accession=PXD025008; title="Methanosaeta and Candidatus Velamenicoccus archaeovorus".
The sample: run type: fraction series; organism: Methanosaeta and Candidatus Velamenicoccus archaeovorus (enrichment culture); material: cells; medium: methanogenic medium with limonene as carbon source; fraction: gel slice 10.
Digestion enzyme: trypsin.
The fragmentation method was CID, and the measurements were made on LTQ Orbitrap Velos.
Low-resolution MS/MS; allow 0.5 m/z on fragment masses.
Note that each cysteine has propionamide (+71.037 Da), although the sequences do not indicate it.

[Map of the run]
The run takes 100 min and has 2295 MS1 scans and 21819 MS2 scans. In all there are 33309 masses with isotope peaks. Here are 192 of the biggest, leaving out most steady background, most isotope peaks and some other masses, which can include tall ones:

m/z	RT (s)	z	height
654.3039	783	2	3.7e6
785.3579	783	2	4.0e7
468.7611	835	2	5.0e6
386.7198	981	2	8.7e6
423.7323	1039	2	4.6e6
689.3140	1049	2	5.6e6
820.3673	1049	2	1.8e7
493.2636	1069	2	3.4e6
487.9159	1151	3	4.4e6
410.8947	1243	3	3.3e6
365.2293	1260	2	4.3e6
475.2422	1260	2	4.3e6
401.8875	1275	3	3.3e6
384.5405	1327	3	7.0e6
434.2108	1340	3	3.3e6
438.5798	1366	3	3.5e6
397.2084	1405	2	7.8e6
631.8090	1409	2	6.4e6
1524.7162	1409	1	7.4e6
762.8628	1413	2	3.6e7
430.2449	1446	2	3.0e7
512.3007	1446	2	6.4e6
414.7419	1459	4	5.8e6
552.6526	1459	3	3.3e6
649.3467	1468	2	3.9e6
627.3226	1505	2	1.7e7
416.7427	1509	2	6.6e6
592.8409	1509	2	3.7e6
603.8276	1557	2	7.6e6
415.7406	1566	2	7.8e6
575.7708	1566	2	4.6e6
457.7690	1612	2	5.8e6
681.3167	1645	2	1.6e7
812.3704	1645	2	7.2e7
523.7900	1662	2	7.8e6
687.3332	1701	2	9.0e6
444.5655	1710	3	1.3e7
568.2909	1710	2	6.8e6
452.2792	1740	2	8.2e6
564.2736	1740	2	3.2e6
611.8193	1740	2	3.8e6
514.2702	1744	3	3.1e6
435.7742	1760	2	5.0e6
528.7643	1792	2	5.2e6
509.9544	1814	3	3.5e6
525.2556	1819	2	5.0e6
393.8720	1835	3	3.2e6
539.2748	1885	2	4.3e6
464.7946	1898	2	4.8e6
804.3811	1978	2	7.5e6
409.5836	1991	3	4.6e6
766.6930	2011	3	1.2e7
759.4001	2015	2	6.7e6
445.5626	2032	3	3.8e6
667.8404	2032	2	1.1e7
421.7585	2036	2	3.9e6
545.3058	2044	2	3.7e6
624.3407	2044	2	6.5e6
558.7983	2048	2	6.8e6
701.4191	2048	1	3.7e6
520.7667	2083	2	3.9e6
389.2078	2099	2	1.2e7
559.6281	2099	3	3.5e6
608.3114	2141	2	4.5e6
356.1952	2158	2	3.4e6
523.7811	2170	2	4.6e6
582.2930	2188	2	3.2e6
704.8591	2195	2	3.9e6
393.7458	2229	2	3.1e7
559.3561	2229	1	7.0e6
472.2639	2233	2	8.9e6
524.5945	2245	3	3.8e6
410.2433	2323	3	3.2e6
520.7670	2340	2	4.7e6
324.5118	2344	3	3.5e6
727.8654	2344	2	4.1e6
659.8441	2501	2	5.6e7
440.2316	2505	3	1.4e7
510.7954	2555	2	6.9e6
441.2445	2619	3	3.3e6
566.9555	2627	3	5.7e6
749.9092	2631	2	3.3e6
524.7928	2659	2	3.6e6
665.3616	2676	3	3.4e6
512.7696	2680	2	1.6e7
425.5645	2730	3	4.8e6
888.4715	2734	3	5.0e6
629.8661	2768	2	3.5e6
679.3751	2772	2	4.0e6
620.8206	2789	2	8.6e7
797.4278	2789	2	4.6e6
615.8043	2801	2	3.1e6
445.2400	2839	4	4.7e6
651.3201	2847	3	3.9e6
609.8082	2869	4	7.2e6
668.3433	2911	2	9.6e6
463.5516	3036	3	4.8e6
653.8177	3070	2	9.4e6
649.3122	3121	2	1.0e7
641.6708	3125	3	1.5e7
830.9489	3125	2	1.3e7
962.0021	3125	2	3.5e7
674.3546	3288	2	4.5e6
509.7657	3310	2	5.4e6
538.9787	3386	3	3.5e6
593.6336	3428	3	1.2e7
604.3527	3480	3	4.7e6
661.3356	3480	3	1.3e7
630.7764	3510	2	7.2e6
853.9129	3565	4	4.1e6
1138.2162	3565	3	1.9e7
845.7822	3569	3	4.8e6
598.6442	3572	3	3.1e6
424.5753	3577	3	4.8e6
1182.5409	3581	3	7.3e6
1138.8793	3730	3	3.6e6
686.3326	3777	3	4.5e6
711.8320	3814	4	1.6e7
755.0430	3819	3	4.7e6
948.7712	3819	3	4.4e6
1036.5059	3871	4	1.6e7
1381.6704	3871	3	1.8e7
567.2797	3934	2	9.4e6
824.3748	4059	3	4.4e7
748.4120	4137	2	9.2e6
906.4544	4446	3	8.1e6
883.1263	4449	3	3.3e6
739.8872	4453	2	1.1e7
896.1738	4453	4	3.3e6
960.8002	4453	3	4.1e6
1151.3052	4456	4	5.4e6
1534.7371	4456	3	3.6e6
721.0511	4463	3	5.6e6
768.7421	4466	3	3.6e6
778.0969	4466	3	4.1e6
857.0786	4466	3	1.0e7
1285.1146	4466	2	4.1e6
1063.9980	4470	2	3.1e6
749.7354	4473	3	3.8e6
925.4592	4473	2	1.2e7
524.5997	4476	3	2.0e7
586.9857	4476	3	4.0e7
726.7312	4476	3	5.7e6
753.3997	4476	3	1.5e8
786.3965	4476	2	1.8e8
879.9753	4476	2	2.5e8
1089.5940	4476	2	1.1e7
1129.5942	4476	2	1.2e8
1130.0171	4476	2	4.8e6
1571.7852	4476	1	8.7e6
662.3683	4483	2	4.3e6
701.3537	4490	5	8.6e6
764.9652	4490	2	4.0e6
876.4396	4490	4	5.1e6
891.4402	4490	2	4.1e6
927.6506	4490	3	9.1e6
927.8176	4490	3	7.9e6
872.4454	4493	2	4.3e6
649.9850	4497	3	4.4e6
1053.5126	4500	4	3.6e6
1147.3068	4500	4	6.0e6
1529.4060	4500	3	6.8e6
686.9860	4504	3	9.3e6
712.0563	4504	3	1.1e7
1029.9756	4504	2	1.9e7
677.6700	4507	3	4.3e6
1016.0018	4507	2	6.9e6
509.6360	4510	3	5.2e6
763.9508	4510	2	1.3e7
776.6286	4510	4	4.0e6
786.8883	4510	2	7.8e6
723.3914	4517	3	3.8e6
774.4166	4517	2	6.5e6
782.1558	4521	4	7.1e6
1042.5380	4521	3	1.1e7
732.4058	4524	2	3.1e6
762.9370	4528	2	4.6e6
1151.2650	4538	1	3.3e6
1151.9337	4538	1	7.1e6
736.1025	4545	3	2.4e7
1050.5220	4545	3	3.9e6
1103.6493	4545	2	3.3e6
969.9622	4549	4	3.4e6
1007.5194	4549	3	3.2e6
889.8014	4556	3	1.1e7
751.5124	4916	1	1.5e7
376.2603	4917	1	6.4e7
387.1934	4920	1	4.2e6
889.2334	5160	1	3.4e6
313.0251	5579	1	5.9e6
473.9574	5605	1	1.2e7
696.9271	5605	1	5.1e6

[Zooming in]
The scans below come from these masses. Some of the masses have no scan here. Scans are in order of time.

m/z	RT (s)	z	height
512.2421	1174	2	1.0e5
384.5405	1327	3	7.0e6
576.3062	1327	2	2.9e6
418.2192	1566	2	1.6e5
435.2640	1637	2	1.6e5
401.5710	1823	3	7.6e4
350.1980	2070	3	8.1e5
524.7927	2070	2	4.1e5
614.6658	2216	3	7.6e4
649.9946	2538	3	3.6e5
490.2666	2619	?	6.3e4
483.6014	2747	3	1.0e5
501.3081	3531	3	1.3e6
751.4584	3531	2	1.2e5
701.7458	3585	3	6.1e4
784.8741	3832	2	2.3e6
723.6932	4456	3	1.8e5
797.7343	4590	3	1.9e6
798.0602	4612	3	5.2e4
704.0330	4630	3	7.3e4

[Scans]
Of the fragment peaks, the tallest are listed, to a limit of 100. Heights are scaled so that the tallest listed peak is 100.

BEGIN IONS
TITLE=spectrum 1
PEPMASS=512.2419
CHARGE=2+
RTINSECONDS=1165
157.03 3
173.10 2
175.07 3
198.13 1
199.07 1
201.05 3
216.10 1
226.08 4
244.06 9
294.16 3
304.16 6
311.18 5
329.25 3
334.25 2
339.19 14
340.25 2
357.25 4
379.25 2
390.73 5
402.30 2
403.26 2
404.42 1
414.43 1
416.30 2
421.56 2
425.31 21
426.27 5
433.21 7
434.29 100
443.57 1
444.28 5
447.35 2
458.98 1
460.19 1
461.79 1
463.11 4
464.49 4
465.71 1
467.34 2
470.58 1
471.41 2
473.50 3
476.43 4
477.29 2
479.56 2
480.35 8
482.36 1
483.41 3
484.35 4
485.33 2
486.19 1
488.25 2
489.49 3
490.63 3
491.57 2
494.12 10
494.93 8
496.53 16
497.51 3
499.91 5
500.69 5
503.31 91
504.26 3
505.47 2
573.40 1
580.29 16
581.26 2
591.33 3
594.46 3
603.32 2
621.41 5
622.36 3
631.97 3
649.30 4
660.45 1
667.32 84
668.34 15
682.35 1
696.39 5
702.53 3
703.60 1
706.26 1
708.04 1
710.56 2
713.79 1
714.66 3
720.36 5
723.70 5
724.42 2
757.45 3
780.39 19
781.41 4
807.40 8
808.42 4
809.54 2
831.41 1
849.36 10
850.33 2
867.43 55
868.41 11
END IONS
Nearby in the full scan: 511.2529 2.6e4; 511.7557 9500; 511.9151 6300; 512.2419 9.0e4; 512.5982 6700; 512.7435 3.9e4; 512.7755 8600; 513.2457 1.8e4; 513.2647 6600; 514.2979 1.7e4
Matches:
1. GVSLSM[Oxidation]EER (firm)
Peaks accounted for: [(157.03, "b2"), (175.07, "y1"), (226.08, "b3-H2O"), (244.06, "b3"), (304.16, "y2"), (329.25, "a4"), (339.19, "b4-H2O"), (357.25, "b4"), (425.31, "y7-H2O++"), (433.21, "y3"), (434.29, "y7++"), (444.28, "b5"), (503.31, "p-H2O++"), (580.29, "y4"), (581.26, "y4 isotope"), (591.33, "b6"), (649.30, "y5-H2O"), (667.32, "y5"), (668.34, "y5 isotope"), (720.36, "b7"), (780.39, "y6"), (781.41, "y6 isotope"), (849.36, "b8"), (850.33, "b8 isotope"), (867.43, "y7"), (868.41, "y7 isotope")]

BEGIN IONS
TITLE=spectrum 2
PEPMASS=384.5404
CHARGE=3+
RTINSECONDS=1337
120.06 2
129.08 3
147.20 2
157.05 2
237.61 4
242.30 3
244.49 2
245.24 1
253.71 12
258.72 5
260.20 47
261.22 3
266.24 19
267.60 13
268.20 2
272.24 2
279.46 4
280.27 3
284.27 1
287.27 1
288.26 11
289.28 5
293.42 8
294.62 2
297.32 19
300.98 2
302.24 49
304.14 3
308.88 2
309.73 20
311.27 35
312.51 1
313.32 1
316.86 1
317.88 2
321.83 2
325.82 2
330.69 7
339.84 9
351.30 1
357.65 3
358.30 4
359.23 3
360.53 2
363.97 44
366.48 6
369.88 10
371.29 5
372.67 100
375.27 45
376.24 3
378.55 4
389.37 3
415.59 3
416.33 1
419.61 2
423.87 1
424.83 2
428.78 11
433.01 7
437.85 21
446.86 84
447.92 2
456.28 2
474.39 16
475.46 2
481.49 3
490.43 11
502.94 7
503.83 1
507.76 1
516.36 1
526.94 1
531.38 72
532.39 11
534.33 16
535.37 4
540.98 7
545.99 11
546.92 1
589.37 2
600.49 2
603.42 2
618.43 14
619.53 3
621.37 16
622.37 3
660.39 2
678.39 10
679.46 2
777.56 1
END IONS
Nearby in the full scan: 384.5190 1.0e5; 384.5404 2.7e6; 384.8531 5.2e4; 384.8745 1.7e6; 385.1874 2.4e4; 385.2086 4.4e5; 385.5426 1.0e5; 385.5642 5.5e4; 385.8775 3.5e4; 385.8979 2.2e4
Matches:
1. FRETSGVDLK (firm)
Peaks accounted for: [(242.30, "y2-H2O"), (260.20, "y2"), (266.24, "y5++"), (267.60, "b4++"), (302.24, "b5-H2O++"), (309.73, "y6++"), (311.27, "b5++"), (339.84, "b6++"), (358.30, "y3-NH3"), (375.27, "y3"), (376.24, "y3 isotope"), (389.37, "b7++"), (437.85, "b8-H2O++"), (446.86, "b8++"), (474.39, "y4"), (475.46, "y4 isotope"), (502.94, "y9++"), (531.38, "y5"), (532.39, "y5 isotope"), (534.33, "b4"), (535.37, "b4 isotope"), (618.43, "y6"), (619.53, "y6 isotope"), (621.37, "b5"), (622.37, "b5 isotope"), (678.39, "b6"), (679.46, "b6 isotope")]

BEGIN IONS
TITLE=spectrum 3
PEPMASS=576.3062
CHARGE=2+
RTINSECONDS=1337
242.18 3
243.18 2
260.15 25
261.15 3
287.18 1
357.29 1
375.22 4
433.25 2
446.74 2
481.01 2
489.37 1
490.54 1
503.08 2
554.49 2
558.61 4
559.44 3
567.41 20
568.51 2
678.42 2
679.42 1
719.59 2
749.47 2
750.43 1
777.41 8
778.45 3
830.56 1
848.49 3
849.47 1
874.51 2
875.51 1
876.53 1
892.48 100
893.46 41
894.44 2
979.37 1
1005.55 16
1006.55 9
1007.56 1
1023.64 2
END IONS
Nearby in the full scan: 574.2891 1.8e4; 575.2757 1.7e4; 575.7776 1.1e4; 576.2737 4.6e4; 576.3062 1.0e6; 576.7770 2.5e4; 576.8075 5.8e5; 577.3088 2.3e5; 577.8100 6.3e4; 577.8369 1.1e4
Same neutral mass as scan 2, in a different charge state and at about the same time. Shared peaks include that scan's b8++, y2 and y3.
Matches:
1. FRETSGVDLK (firm)
Peaks accounted for: [(242.18, "y2-H2O"), (260.15, "y2"), (375.22, "y3"), (446.74, "b8++"), (567.41, "p-H2O++"), (749.47, "a7"), (777.41, "b7"), (778.45, "b7 isotope"), (848.49, "y8"), (849.47, "y8 isotope"), (892.48, "b8"), (893.46, "b8 isotope"), (1005.55, "b9"), (1006.55, "b9 isotope")]

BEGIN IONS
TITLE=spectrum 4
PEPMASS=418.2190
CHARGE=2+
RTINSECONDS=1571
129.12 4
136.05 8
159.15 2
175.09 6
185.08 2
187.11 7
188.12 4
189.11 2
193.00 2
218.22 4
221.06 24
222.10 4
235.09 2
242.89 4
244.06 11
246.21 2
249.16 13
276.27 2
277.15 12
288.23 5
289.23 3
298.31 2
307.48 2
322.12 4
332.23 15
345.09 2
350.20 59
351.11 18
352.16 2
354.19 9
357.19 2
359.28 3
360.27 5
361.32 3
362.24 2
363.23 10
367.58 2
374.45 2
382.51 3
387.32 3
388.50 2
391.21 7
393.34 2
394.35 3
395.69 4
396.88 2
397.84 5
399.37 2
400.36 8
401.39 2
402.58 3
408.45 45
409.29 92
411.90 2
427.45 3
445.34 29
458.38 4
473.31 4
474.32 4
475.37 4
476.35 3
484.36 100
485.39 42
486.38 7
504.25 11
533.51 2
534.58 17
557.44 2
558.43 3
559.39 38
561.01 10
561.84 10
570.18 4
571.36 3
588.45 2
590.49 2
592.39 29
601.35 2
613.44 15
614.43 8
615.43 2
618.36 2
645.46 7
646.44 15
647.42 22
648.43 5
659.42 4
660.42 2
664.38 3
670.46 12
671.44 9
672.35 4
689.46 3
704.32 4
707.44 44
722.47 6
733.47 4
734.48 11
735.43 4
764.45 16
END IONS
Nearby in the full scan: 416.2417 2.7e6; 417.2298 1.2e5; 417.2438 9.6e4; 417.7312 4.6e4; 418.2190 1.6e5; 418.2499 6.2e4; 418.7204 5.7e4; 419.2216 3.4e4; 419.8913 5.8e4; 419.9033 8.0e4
Matches:
1. AGDFLNAK (firm)
Peaks accounted for: [(218.22, "y2"), (244.06, "b3"), (332.23, "y3"), (354.19, "y6++"), (363.23, "a4"), (391.21, "b4"), (409.29, "p-H2O++"), (445.34, "y4"), (504.25, "b5"), (592.39, "y5"), (618.36, "b6"), (707.44, "y6"), (764.45, "y7")]

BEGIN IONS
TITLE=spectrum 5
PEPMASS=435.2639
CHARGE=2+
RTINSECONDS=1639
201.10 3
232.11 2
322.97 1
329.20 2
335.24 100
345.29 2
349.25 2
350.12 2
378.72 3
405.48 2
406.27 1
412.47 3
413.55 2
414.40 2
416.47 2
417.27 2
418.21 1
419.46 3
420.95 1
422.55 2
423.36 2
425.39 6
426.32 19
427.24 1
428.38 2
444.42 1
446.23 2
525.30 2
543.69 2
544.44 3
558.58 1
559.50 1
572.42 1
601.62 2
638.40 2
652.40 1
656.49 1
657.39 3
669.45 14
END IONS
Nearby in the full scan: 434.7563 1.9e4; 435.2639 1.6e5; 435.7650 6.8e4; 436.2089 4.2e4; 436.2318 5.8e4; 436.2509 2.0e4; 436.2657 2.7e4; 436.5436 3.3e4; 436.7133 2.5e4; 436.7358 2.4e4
Matches:
1. LSPQVLGR (firm)
Peaks accounted for: [(201.10, "b2"), (335.24, "y6++"), (378.72, "y7++"), (638.40, "b6"), (669.45, "y6")]

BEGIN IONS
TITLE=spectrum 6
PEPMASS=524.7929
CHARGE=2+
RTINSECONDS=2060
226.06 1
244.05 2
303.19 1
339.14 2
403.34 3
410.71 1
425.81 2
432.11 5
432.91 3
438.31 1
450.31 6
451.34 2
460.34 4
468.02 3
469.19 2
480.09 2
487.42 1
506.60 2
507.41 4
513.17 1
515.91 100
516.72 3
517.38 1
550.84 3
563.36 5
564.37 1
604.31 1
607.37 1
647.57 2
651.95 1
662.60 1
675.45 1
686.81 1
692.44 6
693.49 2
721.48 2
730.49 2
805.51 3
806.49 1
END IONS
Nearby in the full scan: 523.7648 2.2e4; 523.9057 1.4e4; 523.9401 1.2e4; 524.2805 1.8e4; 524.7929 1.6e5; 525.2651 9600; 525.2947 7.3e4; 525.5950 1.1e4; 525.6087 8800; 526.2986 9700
Matches:
1. ENLEIFKR (firm)
Peaks accounted for: [(339.14, "b3-H2O"), (403.34, "y6++"), (450.31, "y3"), (451.34, "y3 isotope"), (460.34, "y7++"), (515.91, "p-H2O++"), (563.36, "y4"), (564.37, "y4 isotope"), (692.44, "y5"), (693.49, "y5 isotope"), (805.51, "y6"), (806.49, "y6 isotope")]

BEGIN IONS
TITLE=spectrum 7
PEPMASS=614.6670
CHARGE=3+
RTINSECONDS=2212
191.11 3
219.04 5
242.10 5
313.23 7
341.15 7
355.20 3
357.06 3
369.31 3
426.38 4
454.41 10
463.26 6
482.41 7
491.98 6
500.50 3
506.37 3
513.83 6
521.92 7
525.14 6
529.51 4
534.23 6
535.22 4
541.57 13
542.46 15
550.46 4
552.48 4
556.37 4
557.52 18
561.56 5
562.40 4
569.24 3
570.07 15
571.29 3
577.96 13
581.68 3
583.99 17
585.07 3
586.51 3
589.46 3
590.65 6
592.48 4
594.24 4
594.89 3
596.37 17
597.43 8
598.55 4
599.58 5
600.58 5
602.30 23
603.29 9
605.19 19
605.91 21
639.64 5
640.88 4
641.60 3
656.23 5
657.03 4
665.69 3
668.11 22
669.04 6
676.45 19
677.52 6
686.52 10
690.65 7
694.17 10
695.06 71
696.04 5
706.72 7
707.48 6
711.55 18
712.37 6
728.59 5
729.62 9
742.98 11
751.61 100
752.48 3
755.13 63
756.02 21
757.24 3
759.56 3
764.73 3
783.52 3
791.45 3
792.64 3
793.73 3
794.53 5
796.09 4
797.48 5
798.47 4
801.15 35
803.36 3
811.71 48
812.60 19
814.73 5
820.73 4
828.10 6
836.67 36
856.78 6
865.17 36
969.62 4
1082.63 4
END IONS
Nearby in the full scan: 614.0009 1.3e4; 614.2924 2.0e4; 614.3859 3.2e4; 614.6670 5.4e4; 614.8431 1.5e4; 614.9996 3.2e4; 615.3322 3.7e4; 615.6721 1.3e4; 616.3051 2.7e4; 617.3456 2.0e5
Matches:
1. LGAVLYAAGHNVNVASSAK (firm)
Peaks accounted for: [(242.10, "b3"), (341.15, "b4"), (454.41, "b5"), (463.26, "y5"), (542.46, "y11++"), (577.96, "y12++"), (583.99, "b12++"), (676.45, "y7"), (677.52, "y7 isotope"), (695.06, "y14++"), (751.61, "y15++"), (759.56, "b8"), (801.15, "y16++"), (836.67, "y17++"), (865.17, "y18++")]

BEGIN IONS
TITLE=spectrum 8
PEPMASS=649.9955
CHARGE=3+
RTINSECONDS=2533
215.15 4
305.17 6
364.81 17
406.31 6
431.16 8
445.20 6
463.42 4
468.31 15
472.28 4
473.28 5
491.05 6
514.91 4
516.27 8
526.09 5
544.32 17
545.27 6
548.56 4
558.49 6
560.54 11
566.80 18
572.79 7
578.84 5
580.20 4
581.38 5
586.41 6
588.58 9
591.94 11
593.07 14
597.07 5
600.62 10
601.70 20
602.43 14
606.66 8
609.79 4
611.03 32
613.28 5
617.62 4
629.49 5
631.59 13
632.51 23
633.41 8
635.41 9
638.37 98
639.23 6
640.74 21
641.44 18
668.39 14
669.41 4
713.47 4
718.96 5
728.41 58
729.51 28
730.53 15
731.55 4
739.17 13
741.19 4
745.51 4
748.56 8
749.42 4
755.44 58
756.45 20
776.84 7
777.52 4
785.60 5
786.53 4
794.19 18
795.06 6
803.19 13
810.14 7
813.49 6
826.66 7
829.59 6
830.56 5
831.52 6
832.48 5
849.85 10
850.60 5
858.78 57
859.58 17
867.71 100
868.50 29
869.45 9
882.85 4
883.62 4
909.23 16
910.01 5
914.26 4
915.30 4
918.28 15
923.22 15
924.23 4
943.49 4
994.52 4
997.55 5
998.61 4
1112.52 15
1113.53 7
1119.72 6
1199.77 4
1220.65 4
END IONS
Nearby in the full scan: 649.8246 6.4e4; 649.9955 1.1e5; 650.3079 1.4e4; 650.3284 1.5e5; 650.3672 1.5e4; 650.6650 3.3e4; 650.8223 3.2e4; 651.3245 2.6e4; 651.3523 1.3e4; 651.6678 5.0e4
Matches:
1. LTEQYLKENTPYSSFK (firm)
Peaks accounted for: [(215.15, "b2"), (364.81, "y6++"), (468.31, "y4"), (560.54, "b9++"), (591.94, "y10-H2O++"), (600.62, "y10++"), (611.03, "b10++"), (613.28, "y5-H2O"), (635.41, "b5"), (728.41, "y6"), (729.51, "y6 isotope"), (739.17, "y12++"), (748.56, "b6"), (749.42, "b6 isotope"), (803.19, "y13++"), (867.71, "y14++"), (918.28, "y15++"), (943.49, "y8"), (1220.65, "b10")]

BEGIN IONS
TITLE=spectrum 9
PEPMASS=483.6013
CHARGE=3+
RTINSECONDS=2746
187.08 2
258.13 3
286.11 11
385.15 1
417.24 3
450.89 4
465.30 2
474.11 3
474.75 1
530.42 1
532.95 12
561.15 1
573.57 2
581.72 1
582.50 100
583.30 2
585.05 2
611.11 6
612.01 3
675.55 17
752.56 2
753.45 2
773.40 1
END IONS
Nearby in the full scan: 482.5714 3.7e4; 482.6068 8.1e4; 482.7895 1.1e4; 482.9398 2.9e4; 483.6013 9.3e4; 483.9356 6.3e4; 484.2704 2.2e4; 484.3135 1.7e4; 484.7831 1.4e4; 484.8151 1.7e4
Matches:
1. VWVYKGDALLER (firm)
Peaks accounted for: [(258.13, "a2"), (286.11, "b2"), (417.24, "y3"), (532.95, "y9++"), (582.50, "y10++"), (675.55, "y11++"), (773.40, "y7")]

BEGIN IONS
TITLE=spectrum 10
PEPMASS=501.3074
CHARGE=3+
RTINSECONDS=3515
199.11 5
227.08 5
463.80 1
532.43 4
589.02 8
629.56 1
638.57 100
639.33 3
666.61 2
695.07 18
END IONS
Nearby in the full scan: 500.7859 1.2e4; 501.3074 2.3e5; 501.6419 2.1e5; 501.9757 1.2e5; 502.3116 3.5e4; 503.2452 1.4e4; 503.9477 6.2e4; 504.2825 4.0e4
Matches:
1. ILVIHGPNLDLLGK (good)
Peaks accounted for: [(199.11, "a2"), (227.08, "b2"), (532.43, "y10++"), (589.02, "y11++"), (638.57, "y12++"), (695.07, "y13++")]

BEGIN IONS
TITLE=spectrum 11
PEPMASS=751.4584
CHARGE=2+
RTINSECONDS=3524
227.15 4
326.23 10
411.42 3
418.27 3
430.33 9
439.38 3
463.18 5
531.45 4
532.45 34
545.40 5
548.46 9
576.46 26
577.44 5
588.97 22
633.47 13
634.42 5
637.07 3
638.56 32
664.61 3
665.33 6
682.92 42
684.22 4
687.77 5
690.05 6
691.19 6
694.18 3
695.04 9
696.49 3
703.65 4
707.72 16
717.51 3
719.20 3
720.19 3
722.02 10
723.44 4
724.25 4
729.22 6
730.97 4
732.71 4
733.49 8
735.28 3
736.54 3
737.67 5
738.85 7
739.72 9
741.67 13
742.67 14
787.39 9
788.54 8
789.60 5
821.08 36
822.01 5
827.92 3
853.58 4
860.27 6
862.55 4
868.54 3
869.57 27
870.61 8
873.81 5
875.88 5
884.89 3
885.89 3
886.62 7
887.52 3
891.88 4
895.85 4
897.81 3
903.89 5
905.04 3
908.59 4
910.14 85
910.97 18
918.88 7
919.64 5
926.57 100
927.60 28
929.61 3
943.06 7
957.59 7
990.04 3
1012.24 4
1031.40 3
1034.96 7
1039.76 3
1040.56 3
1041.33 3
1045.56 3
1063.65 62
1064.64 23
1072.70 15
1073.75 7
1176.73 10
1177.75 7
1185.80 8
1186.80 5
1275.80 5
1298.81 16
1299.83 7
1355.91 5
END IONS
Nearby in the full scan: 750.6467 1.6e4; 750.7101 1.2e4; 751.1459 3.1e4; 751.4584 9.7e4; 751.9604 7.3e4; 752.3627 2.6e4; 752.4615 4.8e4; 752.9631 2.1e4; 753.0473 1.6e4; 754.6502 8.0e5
The same neutral mass as scan 10, at another charge and at about the same time. Shared peaks include scan 10's b2, y10++, y11++, y12++ and y13++.
Matches:
1. ILVIHGPNLDLLGK (firm)
Peaks accounted for: [(227.15, "b2"), (326.23, "b3"), (411.42, "a4"), (430.33, "y4"), (439.38, "b4"), (532.45, "y10++"), (545.40, "y5"), (548.46, "a5"), (576.46, "b5"), (577.44, "b5 isotope"), (588.97, "y11++"), (633.47, "b6"), (634.42, "b6 isotope"), (638.56, "y12++"), (695.04, "y13++"), (742.67, "p-H2O++"), (869.57, "y8"), (870.61, "y8 isotope"), (908.59, "y9-H2O"), (926.57, "y9"), (927.60, "y9 isotope"), (929.61, "a9"), (957.59, "b9"), (1045.56, "y10-H2O"), (1063.65, "y10"), (1064.64, "y10 isotope"), (1072.70, "b10"), (1073.75, "b10 isotope"), (1176.73, "y11"), (1177.75, "y11 isotope"), (1185.80, "b11"), (1186.80, "b11 isotope"), (1275.80, "y12"), (1298.81, "b12"), (1299.83, "b12 isotope"), (1355.91, "b13")]

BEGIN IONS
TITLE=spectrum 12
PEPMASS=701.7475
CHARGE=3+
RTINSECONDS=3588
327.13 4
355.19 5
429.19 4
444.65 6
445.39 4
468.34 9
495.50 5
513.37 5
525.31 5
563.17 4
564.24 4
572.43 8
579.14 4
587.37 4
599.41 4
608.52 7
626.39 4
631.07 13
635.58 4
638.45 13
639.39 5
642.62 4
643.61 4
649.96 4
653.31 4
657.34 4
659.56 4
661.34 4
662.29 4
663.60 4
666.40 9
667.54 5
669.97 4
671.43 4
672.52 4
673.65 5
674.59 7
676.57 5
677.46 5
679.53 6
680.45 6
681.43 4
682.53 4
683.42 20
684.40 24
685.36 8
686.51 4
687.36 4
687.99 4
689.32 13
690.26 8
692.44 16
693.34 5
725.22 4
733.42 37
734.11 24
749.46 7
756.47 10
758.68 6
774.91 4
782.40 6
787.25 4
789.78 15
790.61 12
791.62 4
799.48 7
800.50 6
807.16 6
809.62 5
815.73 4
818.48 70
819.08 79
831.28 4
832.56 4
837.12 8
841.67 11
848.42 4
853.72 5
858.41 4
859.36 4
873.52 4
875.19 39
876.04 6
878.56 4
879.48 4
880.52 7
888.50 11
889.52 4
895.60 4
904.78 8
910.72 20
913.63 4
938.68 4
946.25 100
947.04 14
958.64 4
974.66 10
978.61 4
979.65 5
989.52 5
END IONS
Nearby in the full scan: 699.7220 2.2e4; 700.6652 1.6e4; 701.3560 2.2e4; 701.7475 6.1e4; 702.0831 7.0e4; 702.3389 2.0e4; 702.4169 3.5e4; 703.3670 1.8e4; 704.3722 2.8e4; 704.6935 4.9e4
Matches:
1. IVAALGLPQSTVSQHLSILR (good)
Peaks accounted for: [(355.19, "b4"), (468.34, "b5"), (525.31, "b6"), (631.07, "y18+++"), (638.45, "b7"), (639.39, "b7 isotope"), (683.42, "b14++"), (733.42, "y13++"), (789.78, "y14++"), (818.48, "y15++"), (875.19, "y16++"), (910.72, "y17++"), (946.25, "y18++")]

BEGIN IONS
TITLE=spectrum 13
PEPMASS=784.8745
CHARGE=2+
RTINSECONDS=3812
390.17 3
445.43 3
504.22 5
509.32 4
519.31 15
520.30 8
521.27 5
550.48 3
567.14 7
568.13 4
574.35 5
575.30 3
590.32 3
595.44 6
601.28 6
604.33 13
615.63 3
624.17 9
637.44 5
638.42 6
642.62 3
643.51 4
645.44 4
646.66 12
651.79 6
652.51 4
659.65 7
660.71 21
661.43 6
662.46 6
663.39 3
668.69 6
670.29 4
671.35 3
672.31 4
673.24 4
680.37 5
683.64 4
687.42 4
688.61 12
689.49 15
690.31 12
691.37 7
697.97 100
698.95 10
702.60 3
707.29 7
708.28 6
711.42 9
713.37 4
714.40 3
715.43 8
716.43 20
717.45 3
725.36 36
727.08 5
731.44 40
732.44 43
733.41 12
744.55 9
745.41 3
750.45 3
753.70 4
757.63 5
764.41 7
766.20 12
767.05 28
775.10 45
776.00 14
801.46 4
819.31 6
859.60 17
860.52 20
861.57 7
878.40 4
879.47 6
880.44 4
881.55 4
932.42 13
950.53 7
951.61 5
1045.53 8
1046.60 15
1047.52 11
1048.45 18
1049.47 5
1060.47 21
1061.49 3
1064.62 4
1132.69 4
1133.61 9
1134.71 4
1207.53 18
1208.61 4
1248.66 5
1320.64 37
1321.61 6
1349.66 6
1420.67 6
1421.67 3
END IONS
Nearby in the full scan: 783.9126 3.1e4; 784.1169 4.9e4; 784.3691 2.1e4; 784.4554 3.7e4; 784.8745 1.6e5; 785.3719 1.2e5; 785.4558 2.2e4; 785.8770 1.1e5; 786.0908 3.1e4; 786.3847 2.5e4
Matches: not identified

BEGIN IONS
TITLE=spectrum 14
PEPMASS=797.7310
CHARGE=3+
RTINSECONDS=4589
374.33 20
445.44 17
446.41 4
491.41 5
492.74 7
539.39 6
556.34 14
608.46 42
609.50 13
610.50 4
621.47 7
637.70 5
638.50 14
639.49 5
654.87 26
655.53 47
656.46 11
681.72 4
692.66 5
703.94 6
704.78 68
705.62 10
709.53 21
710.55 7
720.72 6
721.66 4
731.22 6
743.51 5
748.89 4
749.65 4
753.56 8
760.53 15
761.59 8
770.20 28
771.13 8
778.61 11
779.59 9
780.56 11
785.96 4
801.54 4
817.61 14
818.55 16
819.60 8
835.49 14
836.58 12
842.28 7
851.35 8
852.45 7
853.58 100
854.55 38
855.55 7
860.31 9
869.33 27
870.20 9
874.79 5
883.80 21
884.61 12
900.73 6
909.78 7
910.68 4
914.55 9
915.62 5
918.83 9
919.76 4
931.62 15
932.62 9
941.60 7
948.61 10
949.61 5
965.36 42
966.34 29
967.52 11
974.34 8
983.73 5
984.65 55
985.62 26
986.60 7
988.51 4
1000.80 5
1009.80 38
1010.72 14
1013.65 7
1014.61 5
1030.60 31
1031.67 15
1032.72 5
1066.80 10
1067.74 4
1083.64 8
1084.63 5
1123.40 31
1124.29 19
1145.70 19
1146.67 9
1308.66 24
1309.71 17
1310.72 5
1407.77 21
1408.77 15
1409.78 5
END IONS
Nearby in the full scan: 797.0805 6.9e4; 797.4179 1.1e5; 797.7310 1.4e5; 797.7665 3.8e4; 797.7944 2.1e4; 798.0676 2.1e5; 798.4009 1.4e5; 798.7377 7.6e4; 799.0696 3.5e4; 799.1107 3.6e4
Matches:
1. VDNNLVYLVDYVMGSTYANLK (firm)
Peaks accounted for: [(374.33, "y3"), (445.44, "y4"), (446.41, "y4 isotope"), (539.39, "b5-NH3"), (556.34, "b5"), (608.46, "y5"), (609.50, "y5 isotope"), (638.50, "b6-NH3"), (639.49, "b6-NH3 isotope"), (654.87, "b11++"), (655.53, "b6"), (656.46, "b6 isotope"), (681.72, "y12++"), (704.78, "b12++"), (709.53, "y6"), (710.55, "y6 isotope"), (731.22, "y13++"), (770.20, "b13++"), (778.61, "y7-H2O or y14-H2O++"), (801.54, "b7-NH3"), (818.55, "b7"), (819.60, "b7 isotope"), (835.49, "y8-H2O"), (853.58, "y8"), (854.55, "y8 isotope"), (869.33, "y15++"), (883.80, "b16-H2O++"), (914.55, "b8-NH3"), (915.62, "b8-NH3 isotope"), (918.83, "y16++"), (931.62, "b8"), (932.62, "b8 isotope"), (965.36, "b17-H2O++"), (984.65, "y9"), (985.62, "y9 isotope"), (1009.80, "b18++"), (1013.65, "b9-NH3"), (1014.61, "b9-NH3 isotope"), (1030.60, "b9"), (1031.67, "b9 isotope"), (1066.80, "b19++"), (1083.64, "y10"), (1084.63, "y10 isotope"), (1123.40, "b20++"), (1145.70, "b10"), (1308.66, "b11"), (1309.71, "b11 isotope"), (1407.77, "b12"), (1408.77, "b12 isotope")]

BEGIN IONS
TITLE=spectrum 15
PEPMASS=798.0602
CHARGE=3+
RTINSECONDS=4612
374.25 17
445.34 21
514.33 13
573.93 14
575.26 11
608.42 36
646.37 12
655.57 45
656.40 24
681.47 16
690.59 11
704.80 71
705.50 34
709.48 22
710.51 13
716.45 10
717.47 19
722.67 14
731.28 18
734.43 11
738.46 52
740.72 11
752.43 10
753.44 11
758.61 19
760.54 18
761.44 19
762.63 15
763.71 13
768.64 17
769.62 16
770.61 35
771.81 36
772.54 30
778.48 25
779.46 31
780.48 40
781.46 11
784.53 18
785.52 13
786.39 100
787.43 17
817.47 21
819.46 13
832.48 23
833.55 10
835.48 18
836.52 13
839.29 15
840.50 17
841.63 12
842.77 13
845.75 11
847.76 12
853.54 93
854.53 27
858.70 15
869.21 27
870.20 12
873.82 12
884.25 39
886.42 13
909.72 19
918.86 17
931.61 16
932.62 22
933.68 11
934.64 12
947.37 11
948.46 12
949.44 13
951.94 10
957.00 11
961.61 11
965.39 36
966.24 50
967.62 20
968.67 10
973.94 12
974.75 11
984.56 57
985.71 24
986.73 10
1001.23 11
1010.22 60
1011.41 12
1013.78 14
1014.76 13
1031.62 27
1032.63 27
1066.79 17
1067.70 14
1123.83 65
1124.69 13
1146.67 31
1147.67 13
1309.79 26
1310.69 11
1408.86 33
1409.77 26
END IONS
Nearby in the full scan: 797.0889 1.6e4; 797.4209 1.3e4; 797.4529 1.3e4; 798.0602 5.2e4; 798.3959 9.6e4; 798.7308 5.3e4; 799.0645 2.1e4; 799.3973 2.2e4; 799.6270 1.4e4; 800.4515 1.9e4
Relative to scan 14, this peptide measures about 0.99 Da heavier. The peaks in common include scan 14's y3, y4, y5, y6, y8, y9, y12++ and y15++.
Matches:
1. VDNN[Deamidated]LVYLVDYVMGSTYANLK (tentative)
2. VDN[Deamidated]NLVYLVDYVMGSTYANLK (speculative)
The site of the modification is ambiguous.
Peaks accounted for (top candidate): [(374.25, "y3"), (445.34, "y4"), (573.93, "b10++"), (608.42, "y5"), (655.57, "b11++"), (681.47, "y12++"), (704.80, "b12++"), (709.48, "y6"), (710.51, "y6 isotope"), (770.61, "b13++"), (778.48, "y7-H2O or y14-H2O++"), (819.46, "b7"), (835.48, "y8-H2O"), (842.77, "b15++"), (853.54, "y8"), (854.53, "y8 isotope"), (869.21, "y15++"), (884.25, "b16-H2O++"), (932.62, "b8"), (933.68, "b8 isotope"), (984.56, "y9"), (985.71, "y9 isotope"), (1010.22, "b18++"), (1031.62, "b9"), (1123.83, "b20++"), (1146.67, "b10"), (1147.67, "b10 isotope"), (1309.79, "b11"), (1310.69, "b11 isotope"), (1408.86, "b12"), (1409.77, "b12 isotope")]

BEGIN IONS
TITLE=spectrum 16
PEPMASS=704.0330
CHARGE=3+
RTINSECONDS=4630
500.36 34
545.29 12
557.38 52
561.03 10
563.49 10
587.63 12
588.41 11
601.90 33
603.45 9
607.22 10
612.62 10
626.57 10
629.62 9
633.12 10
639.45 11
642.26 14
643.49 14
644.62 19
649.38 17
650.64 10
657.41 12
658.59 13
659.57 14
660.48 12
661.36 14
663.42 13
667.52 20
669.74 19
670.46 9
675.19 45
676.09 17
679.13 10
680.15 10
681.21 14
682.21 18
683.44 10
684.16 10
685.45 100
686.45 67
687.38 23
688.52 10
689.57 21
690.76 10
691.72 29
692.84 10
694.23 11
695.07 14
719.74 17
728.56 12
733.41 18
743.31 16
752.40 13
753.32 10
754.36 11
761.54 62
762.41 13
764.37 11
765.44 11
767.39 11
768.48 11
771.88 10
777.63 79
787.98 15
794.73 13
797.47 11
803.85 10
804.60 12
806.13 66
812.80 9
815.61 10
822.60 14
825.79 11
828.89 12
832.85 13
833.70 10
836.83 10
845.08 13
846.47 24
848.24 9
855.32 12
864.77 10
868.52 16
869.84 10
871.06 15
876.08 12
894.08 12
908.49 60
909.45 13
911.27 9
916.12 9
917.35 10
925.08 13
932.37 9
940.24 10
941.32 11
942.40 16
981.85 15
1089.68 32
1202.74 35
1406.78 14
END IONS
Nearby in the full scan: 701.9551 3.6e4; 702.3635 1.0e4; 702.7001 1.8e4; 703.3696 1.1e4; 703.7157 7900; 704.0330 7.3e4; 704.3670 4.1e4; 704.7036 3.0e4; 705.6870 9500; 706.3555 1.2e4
Matches:
1. YIVEEVINEIFGFGPIDR (firm)
Peaks accounted for: [(500.36, "y4"), (557.38, "y5"), (601.90, "b10++"), (633.12, "y11++"), (675.19, "b11++"), (689.57, "y12++"), (733.41, "b6"), (761.54, "y7"), (762.41, "y7 isotope"), (777.63, "b13++"), (806.13, "b14++"), (846.47, "b7"), (908.49, "y8"), (909.45, "y8 isotope"), (911.27, "b16++"), (1089.68, "b9"), (1202.74, "b10"), (1406.78, "b12")]

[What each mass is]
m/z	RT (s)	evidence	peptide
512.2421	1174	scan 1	GVSLSM[Oxidation]EER
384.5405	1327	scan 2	FRETSGVDLK
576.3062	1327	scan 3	FRETSGVDLK
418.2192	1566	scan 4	AGDFLNAK
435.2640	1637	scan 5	LSPQVLGR
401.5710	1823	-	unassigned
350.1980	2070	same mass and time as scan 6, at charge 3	ENLEIFKR
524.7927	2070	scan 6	ENLEIFKR
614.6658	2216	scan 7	LGAVLYAAGHNVNVASSAK
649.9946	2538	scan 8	LTEQYLKENTPYSSFK
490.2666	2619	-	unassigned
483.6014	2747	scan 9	VWVYKGDALLER
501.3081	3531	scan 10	ILVIHGPNLDLLGK
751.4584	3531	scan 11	ILVIHGPNLDLLGK
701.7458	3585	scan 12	IVAALGLPQSTVSQHLSILR
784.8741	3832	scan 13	unassigned
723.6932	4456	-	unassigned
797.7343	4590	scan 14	VDNNLVYLVDYVMGSTYANLK
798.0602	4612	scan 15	VDNN[Deamidated]LVYLVDYVMGSTYANLK (site uncertain)
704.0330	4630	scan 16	YIVEEVINEIFGFGPIDR